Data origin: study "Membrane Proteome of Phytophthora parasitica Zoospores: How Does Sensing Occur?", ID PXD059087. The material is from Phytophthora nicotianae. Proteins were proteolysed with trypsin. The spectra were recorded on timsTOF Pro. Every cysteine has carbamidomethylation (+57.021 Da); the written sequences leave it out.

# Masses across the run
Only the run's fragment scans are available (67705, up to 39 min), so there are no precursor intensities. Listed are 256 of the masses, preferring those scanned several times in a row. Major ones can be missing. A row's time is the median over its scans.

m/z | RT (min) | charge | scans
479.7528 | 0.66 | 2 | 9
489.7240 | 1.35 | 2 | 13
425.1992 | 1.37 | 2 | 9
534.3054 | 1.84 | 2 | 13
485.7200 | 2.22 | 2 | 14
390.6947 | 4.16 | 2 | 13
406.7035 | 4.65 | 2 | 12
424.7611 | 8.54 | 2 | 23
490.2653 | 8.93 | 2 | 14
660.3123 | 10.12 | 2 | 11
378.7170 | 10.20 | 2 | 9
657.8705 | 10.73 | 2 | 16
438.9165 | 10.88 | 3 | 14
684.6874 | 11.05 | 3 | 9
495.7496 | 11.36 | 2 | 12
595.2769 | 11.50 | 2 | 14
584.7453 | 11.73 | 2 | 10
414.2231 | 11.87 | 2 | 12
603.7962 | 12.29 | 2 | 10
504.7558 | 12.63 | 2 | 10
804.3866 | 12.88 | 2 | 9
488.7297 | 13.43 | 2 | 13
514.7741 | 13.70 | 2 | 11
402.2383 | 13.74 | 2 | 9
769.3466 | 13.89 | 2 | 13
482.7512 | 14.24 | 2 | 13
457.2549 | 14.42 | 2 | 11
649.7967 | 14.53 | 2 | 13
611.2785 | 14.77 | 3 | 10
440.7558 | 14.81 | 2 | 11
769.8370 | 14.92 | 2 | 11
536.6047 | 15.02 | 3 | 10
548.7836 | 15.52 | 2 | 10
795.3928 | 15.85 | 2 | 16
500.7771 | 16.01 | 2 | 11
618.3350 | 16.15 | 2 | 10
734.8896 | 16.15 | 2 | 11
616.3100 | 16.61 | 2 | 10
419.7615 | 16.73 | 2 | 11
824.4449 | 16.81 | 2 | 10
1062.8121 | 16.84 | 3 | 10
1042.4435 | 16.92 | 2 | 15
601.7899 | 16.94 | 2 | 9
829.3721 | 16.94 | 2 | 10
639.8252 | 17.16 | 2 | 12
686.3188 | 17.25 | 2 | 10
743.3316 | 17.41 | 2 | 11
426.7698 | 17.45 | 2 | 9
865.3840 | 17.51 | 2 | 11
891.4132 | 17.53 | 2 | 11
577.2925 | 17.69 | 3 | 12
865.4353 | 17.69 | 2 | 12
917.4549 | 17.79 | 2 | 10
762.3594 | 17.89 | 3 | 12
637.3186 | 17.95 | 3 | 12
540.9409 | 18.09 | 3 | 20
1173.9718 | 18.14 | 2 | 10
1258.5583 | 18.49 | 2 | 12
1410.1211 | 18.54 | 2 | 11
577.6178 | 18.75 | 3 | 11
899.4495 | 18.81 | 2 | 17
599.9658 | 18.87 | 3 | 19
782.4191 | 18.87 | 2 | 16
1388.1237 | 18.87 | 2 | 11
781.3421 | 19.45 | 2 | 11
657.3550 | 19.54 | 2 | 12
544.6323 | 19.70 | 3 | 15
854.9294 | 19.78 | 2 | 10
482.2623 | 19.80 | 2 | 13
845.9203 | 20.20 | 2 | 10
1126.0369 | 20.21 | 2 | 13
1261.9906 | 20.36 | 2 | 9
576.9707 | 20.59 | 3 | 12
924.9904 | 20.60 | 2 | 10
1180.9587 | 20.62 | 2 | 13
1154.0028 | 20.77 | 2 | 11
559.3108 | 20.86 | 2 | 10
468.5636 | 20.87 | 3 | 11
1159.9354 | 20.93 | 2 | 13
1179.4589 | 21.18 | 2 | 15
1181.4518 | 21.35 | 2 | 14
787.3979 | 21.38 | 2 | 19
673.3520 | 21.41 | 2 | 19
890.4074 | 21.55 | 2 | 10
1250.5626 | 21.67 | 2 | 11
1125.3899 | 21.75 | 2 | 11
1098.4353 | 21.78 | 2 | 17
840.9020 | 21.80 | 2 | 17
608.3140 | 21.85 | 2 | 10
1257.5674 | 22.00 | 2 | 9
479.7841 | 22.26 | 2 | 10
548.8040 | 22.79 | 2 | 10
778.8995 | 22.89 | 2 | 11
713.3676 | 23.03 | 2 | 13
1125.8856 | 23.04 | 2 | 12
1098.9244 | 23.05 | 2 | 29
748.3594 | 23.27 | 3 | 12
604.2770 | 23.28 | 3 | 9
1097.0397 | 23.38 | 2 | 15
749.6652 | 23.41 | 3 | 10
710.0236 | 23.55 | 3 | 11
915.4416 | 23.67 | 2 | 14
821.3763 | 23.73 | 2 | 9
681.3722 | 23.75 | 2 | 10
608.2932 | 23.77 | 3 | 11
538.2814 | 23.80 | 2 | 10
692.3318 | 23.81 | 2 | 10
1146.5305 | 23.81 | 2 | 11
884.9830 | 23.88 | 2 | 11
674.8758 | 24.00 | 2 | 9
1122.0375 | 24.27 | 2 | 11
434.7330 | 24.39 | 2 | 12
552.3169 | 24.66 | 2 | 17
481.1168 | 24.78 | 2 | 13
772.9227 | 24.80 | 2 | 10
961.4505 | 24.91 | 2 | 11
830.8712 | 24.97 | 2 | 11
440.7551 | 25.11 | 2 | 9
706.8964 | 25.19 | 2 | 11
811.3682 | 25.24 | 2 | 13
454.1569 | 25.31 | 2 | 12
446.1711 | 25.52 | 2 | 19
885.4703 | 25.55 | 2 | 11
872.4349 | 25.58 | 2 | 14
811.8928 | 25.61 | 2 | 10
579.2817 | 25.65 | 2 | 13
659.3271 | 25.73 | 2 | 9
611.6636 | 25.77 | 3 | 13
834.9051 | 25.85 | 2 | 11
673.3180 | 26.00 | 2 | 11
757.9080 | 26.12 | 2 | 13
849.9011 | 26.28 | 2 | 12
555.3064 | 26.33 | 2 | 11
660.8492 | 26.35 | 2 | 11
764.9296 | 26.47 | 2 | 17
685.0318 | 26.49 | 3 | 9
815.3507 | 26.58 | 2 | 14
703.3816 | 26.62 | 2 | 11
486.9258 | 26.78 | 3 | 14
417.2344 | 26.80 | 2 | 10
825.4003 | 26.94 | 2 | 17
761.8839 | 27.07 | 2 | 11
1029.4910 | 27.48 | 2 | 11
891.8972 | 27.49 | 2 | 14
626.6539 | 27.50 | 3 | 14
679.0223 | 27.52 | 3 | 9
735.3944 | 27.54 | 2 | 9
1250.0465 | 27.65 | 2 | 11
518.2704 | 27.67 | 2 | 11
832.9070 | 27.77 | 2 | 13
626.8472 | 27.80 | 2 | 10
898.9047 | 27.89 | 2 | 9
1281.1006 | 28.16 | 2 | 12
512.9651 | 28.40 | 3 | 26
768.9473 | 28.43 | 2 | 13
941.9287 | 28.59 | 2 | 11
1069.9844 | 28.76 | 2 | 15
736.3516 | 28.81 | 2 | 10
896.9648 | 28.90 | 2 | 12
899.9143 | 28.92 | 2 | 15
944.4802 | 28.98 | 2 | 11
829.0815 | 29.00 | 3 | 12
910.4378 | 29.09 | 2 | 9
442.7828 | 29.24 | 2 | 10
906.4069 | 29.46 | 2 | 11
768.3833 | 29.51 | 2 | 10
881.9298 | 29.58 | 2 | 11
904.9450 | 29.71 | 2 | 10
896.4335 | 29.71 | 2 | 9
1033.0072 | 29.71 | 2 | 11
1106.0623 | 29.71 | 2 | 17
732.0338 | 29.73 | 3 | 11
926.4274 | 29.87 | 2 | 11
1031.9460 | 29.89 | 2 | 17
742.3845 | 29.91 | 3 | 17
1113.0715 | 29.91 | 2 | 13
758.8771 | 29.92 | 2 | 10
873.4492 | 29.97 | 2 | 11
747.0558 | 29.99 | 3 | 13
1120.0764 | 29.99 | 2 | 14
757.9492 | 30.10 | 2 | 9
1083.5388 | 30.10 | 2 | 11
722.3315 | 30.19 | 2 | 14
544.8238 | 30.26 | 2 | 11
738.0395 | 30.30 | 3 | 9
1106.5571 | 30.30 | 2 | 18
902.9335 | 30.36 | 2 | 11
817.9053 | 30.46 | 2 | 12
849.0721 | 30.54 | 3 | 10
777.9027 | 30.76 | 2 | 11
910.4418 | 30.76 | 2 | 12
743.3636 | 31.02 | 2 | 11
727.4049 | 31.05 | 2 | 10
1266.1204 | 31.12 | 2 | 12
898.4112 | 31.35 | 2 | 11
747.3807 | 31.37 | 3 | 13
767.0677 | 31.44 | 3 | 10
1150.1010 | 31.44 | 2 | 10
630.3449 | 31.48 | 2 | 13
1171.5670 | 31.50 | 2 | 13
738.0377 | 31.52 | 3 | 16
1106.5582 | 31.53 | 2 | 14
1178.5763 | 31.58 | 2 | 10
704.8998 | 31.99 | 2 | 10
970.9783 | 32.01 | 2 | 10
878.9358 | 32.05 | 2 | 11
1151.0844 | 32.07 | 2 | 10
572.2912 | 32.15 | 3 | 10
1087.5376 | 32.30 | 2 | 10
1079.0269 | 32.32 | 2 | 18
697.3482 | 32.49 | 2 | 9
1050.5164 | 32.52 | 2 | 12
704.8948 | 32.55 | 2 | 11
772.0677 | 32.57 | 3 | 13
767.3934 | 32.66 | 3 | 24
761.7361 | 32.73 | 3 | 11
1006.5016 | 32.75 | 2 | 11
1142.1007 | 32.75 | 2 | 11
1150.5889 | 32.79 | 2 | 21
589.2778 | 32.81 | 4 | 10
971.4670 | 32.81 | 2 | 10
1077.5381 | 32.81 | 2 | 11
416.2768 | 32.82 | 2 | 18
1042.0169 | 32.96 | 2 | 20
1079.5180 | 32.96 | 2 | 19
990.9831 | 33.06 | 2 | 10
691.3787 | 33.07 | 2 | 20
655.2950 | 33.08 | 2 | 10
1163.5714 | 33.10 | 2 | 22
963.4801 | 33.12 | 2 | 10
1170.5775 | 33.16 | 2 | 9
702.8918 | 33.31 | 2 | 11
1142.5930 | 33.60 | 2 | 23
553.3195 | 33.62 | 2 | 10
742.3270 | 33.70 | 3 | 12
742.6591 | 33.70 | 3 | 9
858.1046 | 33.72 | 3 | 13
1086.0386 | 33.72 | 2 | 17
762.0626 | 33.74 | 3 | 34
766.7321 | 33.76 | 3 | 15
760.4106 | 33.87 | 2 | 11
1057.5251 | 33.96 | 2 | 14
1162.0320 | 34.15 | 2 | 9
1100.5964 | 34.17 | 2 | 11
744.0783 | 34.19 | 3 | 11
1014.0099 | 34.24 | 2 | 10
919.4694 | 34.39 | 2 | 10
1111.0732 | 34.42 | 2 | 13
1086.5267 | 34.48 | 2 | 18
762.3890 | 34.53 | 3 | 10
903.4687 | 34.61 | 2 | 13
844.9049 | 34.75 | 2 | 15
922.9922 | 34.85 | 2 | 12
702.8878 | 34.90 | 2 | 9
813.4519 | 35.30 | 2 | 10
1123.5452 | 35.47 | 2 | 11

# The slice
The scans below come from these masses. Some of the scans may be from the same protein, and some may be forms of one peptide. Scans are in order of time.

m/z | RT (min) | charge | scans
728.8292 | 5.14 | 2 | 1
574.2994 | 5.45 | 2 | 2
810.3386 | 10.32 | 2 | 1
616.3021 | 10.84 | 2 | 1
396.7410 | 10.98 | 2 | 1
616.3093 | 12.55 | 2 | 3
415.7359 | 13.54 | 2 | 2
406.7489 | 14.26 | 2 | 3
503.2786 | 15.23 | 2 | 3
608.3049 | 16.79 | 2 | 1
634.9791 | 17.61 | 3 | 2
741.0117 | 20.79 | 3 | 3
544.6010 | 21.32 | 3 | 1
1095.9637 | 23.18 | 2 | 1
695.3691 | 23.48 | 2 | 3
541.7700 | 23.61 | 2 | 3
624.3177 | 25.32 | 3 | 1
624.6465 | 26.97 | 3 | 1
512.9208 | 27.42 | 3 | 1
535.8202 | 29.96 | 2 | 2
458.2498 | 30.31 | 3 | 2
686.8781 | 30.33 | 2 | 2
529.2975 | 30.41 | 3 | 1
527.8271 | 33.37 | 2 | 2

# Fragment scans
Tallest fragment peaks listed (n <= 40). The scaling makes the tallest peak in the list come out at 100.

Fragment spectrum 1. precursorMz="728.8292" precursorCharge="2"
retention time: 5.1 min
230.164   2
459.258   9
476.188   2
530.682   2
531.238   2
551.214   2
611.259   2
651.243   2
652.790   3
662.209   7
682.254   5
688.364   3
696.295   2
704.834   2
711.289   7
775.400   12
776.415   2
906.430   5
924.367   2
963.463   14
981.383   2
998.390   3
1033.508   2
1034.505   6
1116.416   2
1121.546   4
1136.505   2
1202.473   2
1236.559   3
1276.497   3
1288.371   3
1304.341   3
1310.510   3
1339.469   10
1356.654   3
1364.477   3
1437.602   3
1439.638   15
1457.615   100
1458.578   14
Best match: GYDSAGMSTQPNTK
Conf.: confident
From: Glutamine--fructose-6-phosphate aminotransferase [isomerizing] (L917_13593, W2KPJ5)
Fragment annotation: y4 (459.26), b5-H2O (476.19), b6 (551.21), b7 (682.25), y6 (688.36), y7 (775.40), y8 (906.43), y9 (963.46), b10-NH3 (981.38), b10 (998.39), y10 (1034.51), y11 (1121.55), y12 (1236.56)

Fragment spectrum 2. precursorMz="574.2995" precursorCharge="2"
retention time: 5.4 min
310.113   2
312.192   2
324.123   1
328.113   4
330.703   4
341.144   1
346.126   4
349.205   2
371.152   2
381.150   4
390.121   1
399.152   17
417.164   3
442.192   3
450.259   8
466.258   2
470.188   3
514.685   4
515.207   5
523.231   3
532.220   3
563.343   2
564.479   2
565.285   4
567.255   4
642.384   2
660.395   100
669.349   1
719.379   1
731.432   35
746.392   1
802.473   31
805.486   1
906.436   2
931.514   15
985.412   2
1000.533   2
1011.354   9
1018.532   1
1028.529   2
Best match: ESEAAPITTTK
Conf.: confident
From: Glutamine--fructose-6-phosphate aminotransferase [isomerizing] (L917_13593, W2KPJ5)
Fragment annotation: int(PIT) (312.19), b3-H2O (328.11), y6(2+) (330.70), b3 (346.13), y3 (349.21), b4-H2O (399.15), b4 (417.16), y4 (450.26), y9(2+) (466.26), b5-H2O (470.19), y5 (563.34), parent-H2O(2+) (565.29), y6-H2O (642.38), y6 (660.40), y7 (731.43), y8 (802.47), y9 (931.51), y10-H2O (1000.53)

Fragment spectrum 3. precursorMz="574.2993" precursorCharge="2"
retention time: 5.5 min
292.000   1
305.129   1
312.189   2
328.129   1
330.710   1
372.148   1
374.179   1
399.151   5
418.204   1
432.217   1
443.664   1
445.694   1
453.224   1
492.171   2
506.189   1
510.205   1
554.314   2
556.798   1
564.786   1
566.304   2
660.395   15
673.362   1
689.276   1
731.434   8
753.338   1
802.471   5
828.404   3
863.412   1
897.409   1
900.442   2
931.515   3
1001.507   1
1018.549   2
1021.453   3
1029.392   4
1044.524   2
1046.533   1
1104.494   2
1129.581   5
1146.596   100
Same precursor as scan 2 and at about the same time. Recurring here: that scan's y6, y7, y8 and y9.
Best match: ESEAAPITTTK
Conf.: confident
From: Glutamine--fructose-6-phosphate aminotransferase [isomerizing] (L917_13593, W2KPJ5)
Fragment annotation: b4-H2O (399.15), y6 (660.40), y7 (731.43), y8 (802.47), b9 (900.44), y9 (931.52), y10 (1018.55)

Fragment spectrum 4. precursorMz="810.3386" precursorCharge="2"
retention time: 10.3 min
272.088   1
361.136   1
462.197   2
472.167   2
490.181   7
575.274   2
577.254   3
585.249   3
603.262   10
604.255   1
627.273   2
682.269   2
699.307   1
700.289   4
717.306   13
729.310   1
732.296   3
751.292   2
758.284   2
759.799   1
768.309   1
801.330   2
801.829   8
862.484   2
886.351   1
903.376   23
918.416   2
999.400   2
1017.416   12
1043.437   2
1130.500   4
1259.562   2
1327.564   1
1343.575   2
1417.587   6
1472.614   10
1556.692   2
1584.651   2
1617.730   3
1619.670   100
Best match: SDSAELNPNDDGKEE
Conf.: confident
From: Glutamine--fructose-6-phosphate aminotransferase [isomerizing] (L917_13593, W2KPJ5)
Fragment annotation: b3-H2O (272.09), b4 (361.14), b5-H2O (472.17), b5 (490.18), y5 (577.25), b6-H2O (585.25), b6 (603.26), int(PNDDGK) (627.27), b7-H2O (699.31), b7-NH3 (700.29), b7 (717.31), parent-H2O(2+) (801.33), parent-NH3(2+) (801.83), y8-NH3 (886.35), y8 (903.38), y9-H2O (999.40), y9 (1017.42), b10 (1043.44), y10 (1130.50), y11 (1259.56), b13 (1343.58), y13 (1417.59), b14 (1472.61), parent (1619.67)

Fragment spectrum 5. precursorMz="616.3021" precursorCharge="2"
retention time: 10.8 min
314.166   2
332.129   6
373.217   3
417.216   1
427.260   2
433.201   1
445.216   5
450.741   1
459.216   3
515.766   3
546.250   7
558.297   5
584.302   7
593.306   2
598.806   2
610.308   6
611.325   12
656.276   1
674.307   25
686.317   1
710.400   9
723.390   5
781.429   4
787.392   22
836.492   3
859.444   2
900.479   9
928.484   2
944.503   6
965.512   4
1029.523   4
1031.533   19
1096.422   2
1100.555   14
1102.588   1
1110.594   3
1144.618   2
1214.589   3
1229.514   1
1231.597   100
Best match: MAELIQSM(ox)HR
Conf.: confident
From: Glutamine--fructose-6-phosphate aminotransferase [isomerizing] (L917_13593, W2KPJ5)
Fragment annotation: b3 (332.13), a4 (417.22), int(AELI) (427.26), b4 (445.22), y7(2+) (450.74), y3 (459.22), y4 (546.25), b5 (558.30), parent-CH4SO(2+) (584.30), y5-CH4SO (610.31), y5 (674.31), y6-CH4SO (723.39), y6 (787.39), y7 (900.48), y8 (1029.52), y9 (1100.56), parent (1231.60)

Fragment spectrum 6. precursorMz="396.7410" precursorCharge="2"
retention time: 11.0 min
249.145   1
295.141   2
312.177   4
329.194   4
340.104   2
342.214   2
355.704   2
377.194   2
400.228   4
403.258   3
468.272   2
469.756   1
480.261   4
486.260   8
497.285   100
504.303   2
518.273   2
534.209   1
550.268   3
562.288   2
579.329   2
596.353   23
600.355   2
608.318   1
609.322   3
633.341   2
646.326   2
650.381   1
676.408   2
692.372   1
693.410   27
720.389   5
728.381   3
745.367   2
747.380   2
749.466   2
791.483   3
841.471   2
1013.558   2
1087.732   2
Best match: VPVPAGPR
Conf.: confident
From: NADH dehydrogenase [ubiquinone] 1 alpha subcomplex subunit 4 (L917_03562, W2LQB6)
Fragment annotation: y5(2+) (249.15), y3 (329.19), y4 (400.23), y5-NH3 (480.26), y5 (497.29), y6-NH3 (579.33), y6 (596.35), b7-H2O (600.36), y7 (693.41)

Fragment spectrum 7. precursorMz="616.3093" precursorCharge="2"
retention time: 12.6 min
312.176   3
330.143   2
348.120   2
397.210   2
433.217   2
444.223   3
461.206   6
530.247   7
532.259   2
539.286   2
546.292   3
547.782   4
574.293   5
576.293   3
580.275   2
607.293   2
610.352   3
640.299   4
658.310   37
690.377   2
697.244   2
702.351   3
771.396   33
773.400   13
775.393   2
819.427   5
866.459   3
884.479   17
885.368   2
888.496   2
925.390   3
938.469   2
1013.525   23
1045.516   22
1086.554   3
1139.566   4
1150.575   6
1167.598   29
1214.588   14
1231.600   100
Best match: M(ox)AELIQSMHR
Conf.: fairly confident
From: Glutamine--fructose-6-phosphate aminotransferase [isomerizing] (L917_13593, W2KPJ5)
Fragment annotation: y2 (312.18), b3 (348.12), b4-CH4SO (397.21), b4 (461.21), y4 (530.25), b5 (574.29), parent-H2O(2+) (607.29), y5-H2O (640.30), y5 (658.31), b6 (702.35), y6 (771.40), y7-H2O (866.46), y7 (884.48), y8 (1013.53), parent (1231.60)

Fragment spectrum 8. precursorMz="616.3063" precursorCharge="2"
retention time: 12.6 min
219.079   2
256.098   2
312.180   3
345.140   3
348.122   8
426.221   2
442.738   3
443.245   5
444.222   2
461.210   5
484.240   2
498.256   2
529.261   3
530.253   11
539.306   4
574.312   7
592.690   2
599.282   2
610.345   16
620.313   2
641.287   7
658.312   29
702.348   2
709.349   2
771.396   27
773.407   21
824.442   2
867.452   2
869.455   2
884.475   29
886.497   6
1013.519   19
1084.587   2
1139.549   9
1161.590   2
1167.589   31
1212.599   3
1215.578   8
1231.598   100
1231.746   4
Same precursor as scan 7 and at about the same time. Recurring here: scan 7's b4, b6, y2, y4, y5, y6, y7 and y8.
Best match: M(ox)AELIQSMHR
Conf.: confident
From: Glutamine--fructose-6-phosphate aminotransferase [isomerizing] (L917_13593, W2KPJ5)
Fragment annotation: b2 (219.08), y2 (312.18), b3 (348.12), y7(2+) (442.74), b4 (461.21), y8-H2O(2+) (498.26), y4 (530.25), y5-NH3 (641.29), y5 (658.31), b6 (702.35), y6 (771.40), y7-NH3 (867.45), y7 (884.48), y8 (1013.52), parent (1231.60)

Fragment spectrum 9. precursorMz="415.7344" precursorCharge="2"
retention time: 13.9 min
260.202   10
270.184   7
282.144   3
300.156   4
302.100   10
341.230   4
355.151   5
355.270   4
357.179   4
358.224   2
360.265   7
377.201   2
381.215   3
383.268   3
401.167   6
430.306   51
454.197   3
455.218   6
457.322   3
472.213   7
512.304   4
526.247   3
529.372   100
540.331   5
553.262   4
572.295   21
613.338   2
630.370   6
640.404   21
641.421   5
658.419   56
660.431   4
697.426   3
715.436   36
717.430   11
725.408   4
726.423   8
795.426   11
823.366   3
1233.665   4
Best match: DGEVAVIK
Conf.: confident
From: Glutamine--fructose-6-phosphate aminotransferase [isomerizing] (L917_13593, W2KPJ5)
Fragment annotation: y2 (260.20), int(VAV) (270.18), int(EVA) (300.16), b3 (302.10), int(GEVA) (357.18), y7(2+) (358.22), int(VAVI) (383.27), b4 (401.17), y4 (430.31), b5-H2O (454.20), b5 (472.21), y5 (529.37), b6-H2O (553.26), y6-H2O (640.40), y6 (658.42), y7-H2O (697.43), y7 (715.44)

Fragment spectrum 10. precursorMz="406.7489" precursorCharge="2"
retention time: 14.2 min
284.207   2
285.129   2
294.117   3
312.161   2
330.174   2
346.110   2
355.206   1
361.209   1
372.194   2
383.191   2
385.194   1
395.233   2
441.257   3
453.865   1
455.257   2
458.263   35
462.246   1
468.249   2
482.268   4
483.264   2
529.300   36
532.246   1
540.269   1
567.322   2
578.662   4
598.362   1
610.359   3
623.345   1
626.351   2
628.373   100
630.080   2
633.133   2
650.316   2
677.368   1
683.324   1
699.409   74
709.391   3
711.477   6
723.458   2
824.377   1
Best match: LAVAPDVK
Conf.: confident
From: Glutamine--fructose-6-phosphate aminotransferase [isomerizing] (L917_13593, W2KPJ5)
Fragment annotation: y3 (361.21), y4 (458.26), y5 (529.30), b6 (567.32), y6-H2O (610.36), y6 (628.37), y7 (699.41)

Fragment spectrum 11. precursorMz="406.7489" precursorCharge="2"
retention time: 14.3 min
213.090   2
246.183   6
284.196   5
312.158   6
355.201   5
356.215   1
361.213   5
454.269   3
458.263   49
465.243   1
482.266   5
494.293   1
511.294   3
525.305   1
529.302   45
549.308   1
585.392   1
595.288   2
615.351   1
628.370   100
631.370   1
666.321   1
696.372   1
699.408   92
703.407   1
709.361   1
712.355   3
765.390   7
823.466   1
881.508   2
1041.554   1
Same precursor as scan 10 and at about the same time. Shared peaks include scan 10's y3, y4, y5, y6 and y7.
Best match: LAVAPDVK
Conf.: confident
From: Glutamine--fructose-6-phosphate aminotransferase [isomerizing] (L917_13593, W2KPJ5)
Fragment annotation: int(PD) (213.09), y2 (246.18), b3 (284.20), int(PDV) (312.16), y3 (361.21), y4 (458.26), y5-H2O (511.29), y5 (529.30), b6-H2O (549.31), y6 (628.37), y7 (699.41)

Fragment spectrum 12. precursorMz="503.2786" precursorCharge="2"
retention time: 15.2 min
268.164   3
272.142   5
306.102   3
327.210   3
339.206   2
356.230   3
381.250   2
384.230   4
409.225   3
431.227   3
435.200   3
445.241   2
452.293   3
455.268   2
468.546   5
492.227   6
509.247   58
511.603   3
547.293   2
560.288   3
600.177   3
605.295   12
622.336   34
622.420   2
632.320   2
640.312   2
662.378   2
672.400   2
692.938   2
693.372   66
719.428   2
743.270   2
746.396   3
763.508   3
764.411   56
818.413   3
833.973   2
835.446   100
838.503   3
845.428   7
Best match: AVAAALGYGGR
Conf.: confident
From: Glutamine--fructose-6-phosphate aminotransferase [isomerizing] (L917_13593, W2KPJ5)
Fragment annotation: a5 (356.23), b5 (384.23), y4-NH3 (435.20), y5-NH3 (492.23), y5 (509.25), y6 (622.34), y7 (693.37), y8 (764.41), y9-NH3 (818.41), y9 (835.45)

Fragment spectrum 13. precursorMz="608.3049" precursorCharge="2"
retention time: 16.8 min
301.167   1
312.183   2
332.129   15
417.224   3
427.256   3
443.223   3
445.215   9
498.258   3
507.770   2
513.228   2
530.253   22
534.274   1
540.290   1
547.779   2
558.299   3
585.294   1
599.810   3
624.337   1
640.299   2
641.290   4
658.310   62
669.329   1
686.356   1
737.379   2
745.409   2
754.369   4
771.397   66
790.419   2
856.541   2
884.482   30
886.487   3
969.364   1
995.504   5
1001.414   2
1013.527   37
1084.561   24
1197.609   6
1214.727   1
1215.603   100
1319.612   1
Relative to scan 5, the neutral mass is about 15.99 Da lighter. Recurring here: scan 5's b3, b4 and b5. Moved by the same mass: scan 5's y3 to 443.22, y4 to 530.25, y5 to 658.31, y6 to 771.40, y7 to 884.48.
Best match: MAELIQSMHR
Conf.: confident
From: Glutamine--fructose-6-phosphate aminotransferase [isomerizing] (L917_13593, W2KPJ5)
Fragment annotation: y2 (312.18), b3 (332.13), int(AELI) (427.26), y3 (443.22), b4 (445.22), y8-H2O(2+) (498.26), y4-NH3 (513.23), y4 (530.25), y9-NH3(2+) (534.27), b5-H2O (540.29), b5 (558.30), y5-H2O (640.30), y5-NH3 (641.29), y5 (658.31), b6-NH3 (669.33), b6 (686.36), y6-NH3 (754.37), y6 (771.40), y7 (884.48), y8-H2O (995.50), y8 (1013.53), y9 (1084.56), parent (1215.60)

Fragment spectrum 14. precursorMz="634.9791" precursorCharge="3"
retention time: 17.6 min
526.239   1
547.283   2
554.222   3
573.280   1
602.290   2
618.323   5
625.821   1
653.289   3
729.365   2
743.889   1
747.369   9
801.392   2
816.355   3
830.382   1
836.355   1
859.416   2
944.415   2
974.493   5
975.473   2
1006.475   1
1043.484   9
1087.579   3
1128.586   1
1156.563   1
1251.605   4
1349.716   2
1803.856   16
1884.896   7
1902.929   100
Best match: VSDDHVYLGGLEAEKDR
Conf.: confident
From: Glutamine--fructose-6-phosphate aminotransferase [isomerizing] (L917_13593, W2KPJ5)
Fragment annotation: y4 (547.28), b5 (554.22), y5 (618.32), y11(2+) (625.82), b6 (653.29), y13(2+) (743.89), y6 (747.37), b7 (816.36), y9 (974.49), b10 (1043.48), y10 (1087.58), b11 (1156.56), y12 (1349.72), y16 (1803.86), parent (1902.93)

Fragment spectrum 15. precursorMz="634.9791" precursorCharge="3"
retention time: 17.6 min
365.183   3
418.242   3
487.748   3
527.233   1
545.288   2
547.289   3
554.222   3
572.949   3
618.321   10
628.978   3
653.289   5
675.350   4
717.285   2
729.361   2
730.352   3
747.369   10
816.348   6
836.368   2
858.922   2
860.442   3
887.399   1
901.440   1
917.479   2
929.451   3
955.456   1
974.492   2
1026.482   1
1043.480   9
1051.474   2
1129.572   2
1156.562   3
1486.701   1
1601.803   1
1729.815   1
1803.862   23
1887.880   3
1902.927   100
Same precursor as scan 14 and at about the same time. Shared peaks include scan 14's b7, b10, b11, y4, y5, y6, y9 and y16.
Best match: VSDDHVYLGGLEAEKDR
Conf.: confident
From: Glutamine--fructose-6-phosphate aminotransferase [isomerizing] (L917_13593, W2KPJ5)
Fragment annotation: y6-H2O(2+) (365.18), y3 (418.24), y9(2+) (487.75), y4 (547.29), b5 (554.22), y15(3+) (572.95), y5 (618.32), parent-H2O(3+) (628.98), b6 (653.29), y12(2+) (675.35), y6-H2O (729.36), y6 (747.37), b7 (816.35), y15(2+) (858.92), y7 (860.44), a8 (901.44), y8 (917.48), b8 (929.45), y9 (974.49), b10 (1043.48), b11 (1156.56), y14 (1601.80), y16 (1803.86), parent (1902.93)

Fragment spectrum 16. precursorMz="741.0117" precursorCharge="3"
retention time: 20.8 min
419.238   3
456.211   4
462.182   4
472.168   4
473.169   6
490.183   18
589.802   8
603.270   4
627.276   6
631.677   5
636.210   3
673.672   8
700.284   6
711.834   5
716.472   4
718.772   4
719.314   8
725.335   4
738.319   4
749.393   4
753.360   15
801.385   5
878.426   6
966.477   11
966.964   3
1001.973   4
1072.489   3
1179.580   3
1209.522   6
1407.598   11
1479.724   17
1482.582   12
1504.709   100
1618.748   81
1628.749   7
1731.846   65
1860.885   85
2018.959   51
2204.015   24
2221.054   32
Relative to scan 4, the neutral mass is about 601.35 Da heavier. Recurring here: scan 4's b5 and b6. Moved by the same mass: scan 4's y8 to 1504.71 (y13 here), y9 to 1618.75 (y14 here), y10 to 1731.85 (y15 here), y11 to 1860.89 (y16 here), y13 to 2018.96 (y18 here).
Best match: SDSAELNPNDDGKEEGFLQR
Conf.: fairly confident
From: Glutamine--fructose-6-phosphate aminotransferase [isomerizing] (L917_13593, W2KPJ5)
Fragment annotation: b5-H2O (472.17), b5 (490.18), y10(2+) (589.80), b6 (603.27), int(PNDDGK) (627.28), b7-NH3 (700.28), y6 (749.39), y14-NH3(2+) (801.39), y7 (878.43), y17(2+) (966.48), y13 (1504.71), y14 (1618.75), y15 (1731.85), y16 (1860.89), y18 (2018.96)

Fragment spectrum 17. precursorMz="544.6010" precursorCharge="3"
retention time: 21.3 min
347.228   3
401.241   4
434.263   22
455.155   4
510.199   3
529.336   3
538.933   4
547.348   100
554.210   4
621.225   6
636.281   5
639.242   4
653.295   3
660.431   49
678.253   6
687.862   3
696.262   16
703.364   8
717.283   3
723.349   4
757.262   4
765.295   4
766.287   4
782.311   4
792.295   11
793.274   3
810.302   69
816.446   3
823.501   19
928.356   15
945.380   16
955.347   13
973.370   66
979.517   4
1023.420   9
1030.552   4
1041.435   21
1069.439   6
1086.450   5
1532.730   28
Against scan 14, this peptide measures about 271.13 Da lighter. Shared peaks include scan 14's b6. Shifted by that mass: scan 14's y9 to 703.36 (y7 here), y10 to 816.45 (y8 here), y16 to 1532.73 (y14 here).
Best match: VSDDHVYLGGLEAEK
Conf.: fairly confident
From: Glutamine--fructose-6-phosphate aminotransferase [isomerizing] (L917_13593, W2KPJ5)
Fragment annotation: parent-NH3(3+) (538.93), b6 (653.30), y7 (703.36), y13(2+) (723.35), y8 (816.45), y9 (979.52), y14 (1532.73)
Likely also present: EEHNEGNYIISLSK (3+), giving y3 (347.23), y4 (434.26), b4 (510.20), y5 (547.35), b5 (639.24), y6 (660.43), b6 (696.26), b7 (810.30), b8 (973.37), b9 (1086.45)

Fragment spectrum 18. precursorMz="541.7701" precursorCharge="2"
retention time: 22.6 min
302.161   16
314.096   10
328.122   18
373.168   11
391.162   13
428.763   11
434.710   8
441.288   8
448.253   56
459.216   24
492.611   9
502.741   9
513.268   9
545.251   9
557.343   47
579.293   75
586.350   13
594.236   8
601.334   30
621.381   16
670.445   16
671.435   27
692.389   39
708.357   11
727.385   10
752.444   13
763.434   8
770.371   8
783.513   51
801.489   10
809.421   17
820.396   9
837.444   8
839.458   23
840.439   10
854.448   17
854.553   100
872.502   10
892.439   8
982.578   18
Best match: ENFIMVSSR
Conf.: confident
From: NADH dehydrogenase [ubiquinone] 1 alpha subcomplex subunit 4 (L917_03562, W2LQB6)
Fragment annotation: b3 (391.16), y4 (448.25), y5 (579.29)

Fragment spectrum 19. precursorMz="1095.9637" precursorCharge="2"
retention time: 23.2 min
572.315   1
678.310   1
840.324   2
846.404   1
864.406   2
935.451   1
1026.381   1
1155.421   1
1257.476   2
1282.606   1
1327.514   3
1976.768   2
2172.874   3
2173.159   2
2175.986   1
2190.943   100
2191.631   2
Best match: TLNSFDSVATEDASECSSDR
Conf.: fairly confident
From: Glutamine--fructose-6-phosphate aminotransferase [isomerizing] (L917_13593, W2KPJ5)
Fragment annotation: b6 (678.31), y7 (840.32), b8-H2O (846.40), b8 (864.41), b9 (935.45), y9 (1026.38), y10 (1155.42), y12 (1327.51), y18 (1976.77)

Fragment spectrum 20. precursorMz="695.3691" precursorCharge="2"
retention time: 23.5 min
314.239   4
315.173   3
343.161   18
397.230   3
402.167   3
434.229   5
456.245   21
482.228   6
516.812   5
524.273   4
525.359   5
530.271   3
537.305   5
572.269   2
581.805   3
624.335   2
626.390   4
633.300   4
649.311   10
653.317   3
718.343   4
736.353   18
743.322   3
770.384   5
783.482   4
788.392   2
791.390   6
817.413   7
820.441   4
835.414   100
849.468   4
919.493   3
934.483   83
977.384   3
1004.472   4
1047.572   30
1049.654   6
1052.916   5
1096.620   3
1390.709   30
Best match: DGGLLVVSQSGETK
Conf.: fairly confident
From: Glutamine--fructose-6-phosphate aminotransferase [isomerizing] (L917_13593, W2KPJ5)
Fragment annotation: b4 (343.16), y4 (434.23), b5 (456.25), b6-H2O (537.31), y6 (649.31), y7-H2O (718.34), y7 (736.35), y8-H2O (817.41), y8 (835.41), y9 (934.48), y10 (1047.57)

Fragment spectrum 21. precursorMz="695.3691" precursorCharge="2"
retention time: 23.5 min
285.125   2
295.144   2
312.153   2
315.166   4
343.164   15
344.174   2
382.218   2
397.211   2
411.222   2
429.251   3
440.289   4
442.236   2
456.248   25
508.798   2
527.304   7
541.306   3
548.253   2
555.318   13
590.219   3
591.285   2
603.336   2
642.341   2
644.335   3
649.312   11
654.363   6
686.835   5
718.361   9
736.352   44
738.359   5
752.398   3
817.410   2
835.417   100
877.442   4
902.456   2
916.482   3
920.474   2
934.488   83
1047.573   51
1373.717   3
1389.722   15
The same precursor as scan 20 and at about the same time. Recurring here: scan 20's b4, b5, y6, y7, y8, y9 and y10.
Best match: DGGLLVVSQSGETK
Conf.: fairly confident
From: Glutamine--fructose-6-phosphate aminotransferase [isomerizing] (L917_13593, W2KPJ5)
Fragment annotation: a4 (315.17), b4 (343.16), b5 (456.25), b6 (555.32), y6 (649.31), y7 (736.35), y8-H2O (817.41), y8 (835.42), y9-H2O (916.48), y9 (934.49), y10 (1047.57), parent (1389.72)

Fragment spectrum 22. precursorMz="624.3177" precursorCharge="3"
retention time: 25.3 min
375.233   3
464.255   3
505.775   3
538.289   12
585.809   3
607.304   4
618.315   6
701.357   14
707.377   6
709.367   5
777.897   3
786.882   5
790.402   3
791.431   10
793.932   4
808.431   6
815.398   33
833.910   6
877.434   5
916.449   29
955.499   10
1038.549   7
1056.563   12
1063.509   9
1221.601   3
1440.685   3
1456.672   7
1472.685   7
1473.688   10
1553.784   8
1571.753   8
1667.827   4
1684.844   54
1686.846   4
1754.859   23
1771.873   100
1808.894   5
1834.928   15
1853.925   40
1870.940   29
Best match: VSLVHNGTFTNYYEVK
Conf.: confident
From: Glutamine--fructose-6-phosphate aminotransferase [isomerizing] (L917_13593, W2KPJ5)
Fragment annotation: y4 (538.29), b11(2+) (585.81), parent-H2O(3+) (618.32), y5 (701.36), b7 (707.38), b8 (808.43), y6 (815.40), y14-H2O(2+) (833.91), y15-H2O(2+) (877.43), y7 (916.45), b9 (955.50), b10-H2O (1038.55), b10 (1056.56), y8 (1063.51), y10 (1221.60), y12 (1472.69), y12 iso1 (1473.69), y13 (1571.75), y14-NH3 (1667.83), y14 (1684.84), y15-NH3 (1754.86), y15 (1771.87), parent (1870.94)

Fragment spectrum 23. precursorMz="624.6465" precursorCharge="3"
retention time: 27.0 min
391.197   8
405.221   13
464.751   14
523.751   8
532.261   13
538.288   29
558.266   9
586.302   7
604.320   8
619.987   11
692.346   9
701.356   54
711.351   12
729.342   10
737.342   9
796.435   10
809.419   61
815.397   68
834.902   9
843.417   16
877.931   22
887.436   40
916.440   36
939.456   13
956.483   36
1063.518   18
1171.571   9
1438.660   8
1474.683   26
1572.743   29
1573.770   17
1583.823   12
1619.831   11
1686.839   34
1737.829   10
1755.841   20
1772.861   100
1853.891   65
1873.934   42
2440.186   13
Relative to scan 22, this peptide measures about 0.99 Da heavier. Shared peaks include scan 22's y4, y5, y6, y7 and y8. Moved by the same mass, divided by the ion's charge: that scan's b8 to 809.42, b9 to 956.48, b11(2+) to 586.30, y13 to 1572.74, y15 to 1772.86.
Best match: VSLVHN(deam)GTFTNYYEVK
Conf.: fairly confident
From: Glutamine--fructose-6-phosphate aminotransferase [isomerizing] (L917_13593, W2KPJ5)
Fragment annotation: b8(2+) (405.22), y8-NH3(2+) (523.75), y8(2+) (532.26), y4 (538.29), b11(2+) (586.30), y5 (701.36), y12(2+) (737.34), b8 (809.42), y6 (815.40), y14-NH3(2+) (834.90), y14(2+) (843.42), y15-H2O(2+) (877.93), y7 (916.44), b9-NH3 (939.46), b9 (956.48), y8 (1063.52), b11 (1171.57), y13 (1572.74), y15-NH3 (1755.84), y15 (1772.86)

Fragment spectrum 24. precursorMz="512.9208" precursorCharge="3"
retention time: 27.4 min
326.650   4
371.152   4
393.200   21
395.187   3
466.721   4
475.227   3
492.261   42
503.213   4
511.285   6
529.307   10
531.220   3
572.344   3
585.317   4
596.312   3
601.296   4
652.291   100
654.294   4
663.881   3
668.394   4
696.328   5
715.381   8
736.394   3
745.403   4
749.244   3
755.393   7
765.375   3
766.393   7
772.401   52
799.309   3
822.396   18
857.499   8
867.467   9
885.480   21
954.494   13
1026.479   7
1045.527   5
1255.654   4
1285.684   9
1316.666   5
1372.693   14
Best match: KLEGTWGLCVMSR
Conf.: fairly confident
From: Glutamine--fructose-6-phosphate aminotransferase [isomerizing] (L917_13593, W2KPJ5)
Fragment annotation: y5(2+) (326.65), y4-NH3 (475.23), y4 (492.26), b5-H2O (511.29), b5 (529.31), y5 (652.29), y12-NH3(2+) (696.33), b6 (715.38), y6 (765.38), b7 (772.40), y7 (822.40), b8-H2O (867.47), b8 (885.48), b9 (1045.53)

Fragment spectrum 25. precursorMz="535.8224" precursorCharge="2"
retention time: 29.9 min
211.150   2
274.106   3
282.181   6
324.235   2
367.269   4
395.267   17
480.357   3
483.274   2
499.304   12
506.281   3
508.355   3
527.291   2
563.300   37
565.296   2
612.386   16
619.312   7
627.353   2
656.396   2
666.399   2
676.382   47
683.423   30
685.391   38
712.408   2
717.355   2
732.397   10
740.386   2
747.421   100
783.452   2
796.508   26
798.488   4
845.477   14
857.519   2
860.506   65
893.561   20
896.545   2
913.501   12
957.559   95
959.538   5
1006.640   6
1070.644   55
Best match: LPIAIGM(ox)ALR
Conf.: confident
From: Glutamine--fructose-6-phosphate aminotransferase [isomerizing] (L917_13593, W2KPJ5)
Fragment annotation: int(PIA) (282.18), a4 (367.27), b4 (395.27), a5 (480.36), y5-CH4SO (499.30), y4 (506.28), b5 (508.36), y5 (563.30), y6-CH4SO (612.39), y6 (676.38), y7-CH4SO (683.42), b7 (712.41), y7 (747.42), b8 (783.45), y8-CH4SO (796.51), y8 (860.51), y9-CH4SO (893.56), y9 (957.56), parent (1070.64)

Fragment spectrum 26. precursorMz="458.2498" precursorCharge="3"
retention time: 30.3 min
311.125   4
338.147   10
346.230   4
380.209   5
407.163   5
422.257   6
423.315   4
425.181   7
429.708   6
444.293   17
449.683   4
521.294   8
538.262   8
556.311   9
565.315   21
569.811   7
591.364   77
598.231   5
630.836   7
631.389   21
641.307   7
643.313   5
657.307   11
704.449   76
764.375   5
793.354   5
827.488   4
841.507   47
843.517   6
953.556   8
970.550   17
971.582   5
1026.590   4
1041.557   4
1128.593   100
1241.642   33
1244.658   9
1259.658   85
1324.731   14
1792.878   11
Best match: LMSAEHLFVLGR
Conf.: confident
From: Glutamine--fructose-6-phosphate aminotransferase [isomerizing] (L917_13593, W2KPJ5)
Fragment annotation: int(AEH) (338.15), int(SAEH) (425.18), y4 (444.29), y9(2+) (521.29), y5 (591.36), y6 (704.45), b7-H2O (764.38), y7 (841.51), y8 (970.55), y11-H2O (1241.64), y11 (1259.66)

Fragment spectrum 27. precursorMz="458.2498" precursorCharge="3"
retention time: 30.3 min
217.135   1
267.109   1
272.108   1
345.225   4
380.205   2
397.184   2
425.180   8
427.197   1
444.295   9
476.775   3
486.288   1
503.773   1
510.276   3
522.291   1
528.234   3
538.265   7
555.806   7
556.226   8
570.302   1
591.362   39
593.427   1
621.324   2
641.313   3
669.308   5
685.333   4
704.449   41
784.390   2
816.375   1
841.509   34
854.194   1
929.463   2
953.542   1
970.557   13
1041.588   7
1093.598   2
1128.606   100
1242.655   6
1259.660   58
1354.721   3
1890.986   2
The same precursor as scan 26 and at about the same time. The peaks in common include that scan's y4, y5, y6, y7, y8 and y11.
Best match: LMSAEHLFVLGR
Conf.: confident
From: Glutamine--fructose-6-phosphate aminotransferase [isomerizing] (L917_13593, W2KPJ5)
Fragment annotation: a2 (217.14), int(EH) (267.11), y3 (345.23), int(SAEH) (425.18), y4 (444.30), y8-H2O(2+) (476.78), y10-H2O(2+) (555.81), y5 (591.36), y11-H2O(2+) (621.32), a6 (641.31), b6 (669.31), y6 (704.45), y7 (841.51), b8 (929.46), y8 (970.56), y9 (1041.59), y10 (1128.61), y11 (1259.66)

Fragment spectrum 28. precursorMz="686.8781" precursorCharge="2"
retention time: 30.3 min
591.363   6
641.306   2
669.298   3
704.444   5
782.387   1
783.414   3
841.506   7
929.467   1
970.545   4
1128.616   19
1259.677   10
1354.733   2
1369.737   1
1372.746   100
The same neutral mass as scan 26, in a different charge state and at about the same time. The peaks in common include scan 26's y5, y6, y7, y8 and y11.
Best match: LMSAEHLFVLGR
Conf.: confident
From: Glutamine--fructose-6-phosphate aminotransferase [isomerizing] (L917_13593, W2KPJ5)
Fragment annotation: y5 (591.36), a6 (641.31), b6 (669.30), y6 (704.44), b7 (782.39), y7 (841.51), b8 (929.47), y8 (970.55), y10 (1128.62), y11 (1259.68), parent (1372.75)

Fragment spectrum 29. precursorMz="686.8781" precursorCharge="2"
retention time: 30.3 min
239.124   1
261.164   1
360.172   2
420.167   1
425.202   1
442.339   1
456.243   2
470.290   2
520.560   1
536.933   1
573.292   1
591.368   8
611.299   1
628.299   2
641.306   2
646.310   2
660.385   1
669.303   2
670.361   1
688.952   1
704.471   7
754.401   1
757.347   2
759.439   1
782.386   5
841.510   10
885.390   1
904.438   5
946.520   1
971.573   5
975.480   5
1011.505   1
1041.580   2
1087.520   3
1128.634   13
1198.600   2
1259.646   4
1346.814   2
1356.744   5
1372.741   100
Same precursor as scan 28 and at about the same time. Shared peaks include that scan's b6, b7, y5, y7 and y10.
Best match: LMSAEHLFVLGR
Conf.: confident
From: Glutamine--fructose-6-phosphate aminotransferase [isomerizing] (L917_13593, W2KPJ5)
Fragment annotation: y5 (591.37), a6 (641.31), b6 (669.30), b7 (782.39), y7 (841.51), y9 (1041.58), y10 (1128.63), y11 (1259.65), parent (1372.74)

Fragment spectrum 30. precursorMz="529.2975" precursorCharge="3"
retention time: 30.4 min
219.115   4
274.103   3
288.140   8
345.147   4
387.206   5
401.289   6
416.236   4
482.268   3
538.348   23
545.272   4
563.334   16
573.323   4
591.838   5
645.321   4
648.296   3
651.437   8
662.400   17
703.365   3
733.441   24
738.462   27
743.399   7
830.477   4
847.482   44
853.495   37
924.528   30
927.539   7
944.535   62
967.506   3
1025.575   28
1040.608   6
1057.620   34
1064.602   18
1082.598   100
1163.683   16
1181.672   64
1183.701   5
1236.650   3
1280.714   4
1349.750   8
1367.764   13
Best match: FASVVGTADSIHLLR
Conf.: confident
From: Glutamine--fructose-6-phosphate aminotransferase [isomerizing] (L917_13593, W2KPJ5)
Fragment annotation: b2 (219.12), int(ADS) (274.10), b3-H2O (288.14), b4-H2O (387.21), y3 (401.29), y4 (538.35), y5 (651.44), y6 (738.46), y7 (853.50), y8 (924.53), y9 (1025.58), y10-H2O (1064.60), y10 (1082.60), y11 (1181.67), y12 (1280.71), y13-H2O (1349.75), y13 (1367.76)
Likely also present: LPNAVQLFR (2+), giving y4 (563.33), y5 (662.40), y6 (733.44), y7 (847.48), y8 (944.54)

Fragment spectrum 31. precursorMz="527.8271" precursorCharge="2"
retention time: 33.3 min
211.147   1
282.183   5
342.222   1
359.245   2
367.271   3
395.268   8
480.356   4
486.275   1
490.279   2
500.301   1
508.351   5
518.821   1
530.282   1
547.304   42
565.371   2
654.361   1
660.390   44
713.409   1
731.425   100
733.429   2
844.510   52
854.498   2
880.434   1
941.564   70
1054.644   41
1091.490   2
Against scan 25, this peptide measures about 15.99 Da lighter. Recurring here: scan 25's b4 and b5. Shifted by that mass: scan 25's y4 to 490.28, y5 to 547.30, y6 to 660.39, y7 to 731.43, y8 to 844.51.
Best match: LPIAIGMALR
Conf.: confident
From: Glutamine--fructose-6-phosphate aminotransferase [isomerizing] (L917_13593, W2KPJ5)
Fragment annotation: b2 (211.15), int(PIA) (282.18), y3 (359.25), a4 (367.27), b4 (395.27), a5 (480.36), y4 (490.28), b5 (508.35), parent-H2O(2+) (518.82), y5-NH3 (530.28), y5 (547.30), b6 (565.37), y6 (660.39), y7 (731.43), y8 (844.51), y9 (941.56), parent (1054.64)

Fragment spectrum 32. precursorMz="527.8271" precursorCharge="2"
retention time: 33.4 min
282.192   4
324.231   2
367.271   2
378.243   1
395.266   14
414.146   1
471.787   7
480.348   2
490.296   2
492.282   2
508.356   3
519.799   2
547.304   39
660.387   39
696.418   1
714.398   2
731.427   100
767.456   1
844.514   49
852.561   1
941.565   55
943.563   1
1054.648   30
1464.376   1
Same precursor as scan 31 and at about the same time. The peaks in common include scan 31's b4, b5, y5, y6, y7, y8 and y9.
Best match: LPIAIGMALR
Conf.: confident
From: Glutamine--fructose-6-phosphate aminotransferase [isomerizing] (L917_13593, W2KPJ5)
Fragment annotation: b3 (324.23), a4 (367.27), b4 (395.27), b5 (508.36), y5 (547.30), y6 (660.39), b7 (696.42), y7-NH3 (714.40), y7 (731.43), b8 (767.46), y8 (844.51), y9 (941.57), parent (1054.65)

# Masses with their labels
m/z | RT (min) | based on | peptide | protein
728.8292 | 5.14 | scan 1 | GYDSAGMSTQPNTK | Glutamine--fructose-6-phosphate aminotransferase [isomerizing] (W2KPJ5)
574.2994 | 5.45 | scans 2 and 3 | ESEAAPITTTK | Glutamine--fructose-6-phosphate aminotransferase [isomerizing] (W2KPJ5)
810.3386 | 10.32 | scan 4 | SDSAELNPNDDGKEE | Glutamine--fructose-6-phosphate aminotransferase [isomerizing] (W2KPJ5)
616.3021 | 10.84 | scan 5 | MAELIQSM(ox)HR | Glutamine--fructose-6-phosphate aminotransferase [isomerizing] (W2KPJ5)
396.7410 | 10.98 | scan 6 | VPVPAGPR | NADH dehydrogenase [ubiquinone] 1 alpha subcomplex subunit 4 (W2LQB6)
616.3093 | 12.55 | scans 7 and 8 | M(ox)AELIQSMHR | Glutamine--fructose-6-phosphate aminotransferase [isomerizing] (W2KPJ5)
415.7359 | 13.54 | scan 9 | DGEVAVIK | Glutamine--fructose-6-phosphate aminotransferase [isomerizing] (W2KPJ5)
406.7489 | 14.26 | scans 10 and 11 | LAVAPDVK | Glutamine--fructose-6-phosphate aminotransferase [isomerizing] (W2KPJ5)
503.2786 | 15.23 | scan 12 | AVAAALGYGGR | Glutamine--fructose-6-phosphate aminotransferase [isomerizing] (W2KPJ5)
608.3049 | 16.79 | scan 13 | MAELIQSMHR | Glutamine--fructose-6-phosphate aminotransferase [isomerizing] (W2KPJ5)
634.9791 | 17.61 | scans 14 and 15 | VSDDHVYLGGLEAEKDR | Glutamine--fructose-6-phosphate aminotransferase [isomerizing] (W2KPJ5)
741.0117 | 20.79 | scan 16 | SDSAELNPNDDGKEEGFLQR | Glutamine--fructose-6-phosphate aminotransferase [isomerizing] (W2KPJ5)
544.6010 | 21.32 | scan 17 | VSDDHVYLGGLEAEK | Glutamine--fructose-6-phosphate aminotransferase [isomerizing] (W2KPJ5)
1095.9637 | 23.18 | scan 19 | TLNSFDSVATEDASECSSDR | Glutamine--fructose-6-phosphate aminotransferase [isomerizing] (W2KPJ5)
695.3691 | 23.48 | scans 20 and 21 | DGGLLVVSQSGETK | Glutamine--fructose-6-phosphate aminotransferase [isomerizing] (W2KPJ5)
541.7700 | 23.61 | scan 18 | ENFIMVSSR | NADH dehydrogenase [ubiquinone] 1 alpha subcomplex subunit 4 (W2LQB6)
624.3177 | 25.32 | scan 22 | VSLVHNGTFTNYYEVK | Glutamine--fructose-6-phosphate aminotransferase [isomerizing] (W2KPJ5)
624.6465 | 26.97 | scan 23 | VSLVHN(deam)GTFTNYYEVK | Glutamine--fructose-6-phosphate aminotransferase [isomerizing] (W2KPJ5)
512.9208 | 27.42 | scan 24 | KLEGTWGLCVMSR | Glutamine--fructose-6-phosphate aminotransferase [isomerizing] (W2KPJ5)
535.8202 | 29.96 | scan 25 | LPIAIGM(ox)ALR | Glutamine--fructose-6-phosphate aminotransferase [isomerizing] (W2KPJ5)
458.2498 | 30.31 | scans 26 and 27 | LMSAEHLFVLGR | Glutamine--fructose-6-phosphate aminotransferase [isomerizing] (W2KPJ5)
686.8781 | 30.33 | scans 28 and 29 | LMSAEHLFVLGR | Glutamine--fructose-6-phosphate aminotransferase [isomerizing] (W2KPJ5)
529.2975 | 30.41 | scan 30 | FASVVGTADSIHLLR | Glutamine--fructose-6-phosphate aminotransferase [isomerizing] (W2KPJ5)
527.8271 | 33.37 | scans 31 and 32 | LPIAIGMALR | Glutamine--fructose-6-phosphate aminotransferase [isomerizing] (W2KPJ5)

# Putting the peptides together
- Scans 1, 2, 3, 4, 5, 7, 8, 9, 10, 11, 12, 13, 14, 15, 16, 17, 19, 20, 21, 22, 23, 24, 25, 26, 27, 28, 29, 30, 31 and 32: 17 peptides of Glutamine--fructose-6-phosphate aminotransferase [isomerizing] (L917_13593, W2KPJ5). These scans cover residues 92-131, 170-185, 228-240, 285-312, 318-325, 347-374, 402-421, 426-439, 518-537 and 549-560 of its 701 residues.
- Scans 6 and 18: 2 peptides of NADH dehydrogenase [ubiquinone] 1 alpha subcomplex subunit 4 (L917_03562, W2LQB6). These scans cover residues 25-32 and 35-43 of its 134 residues.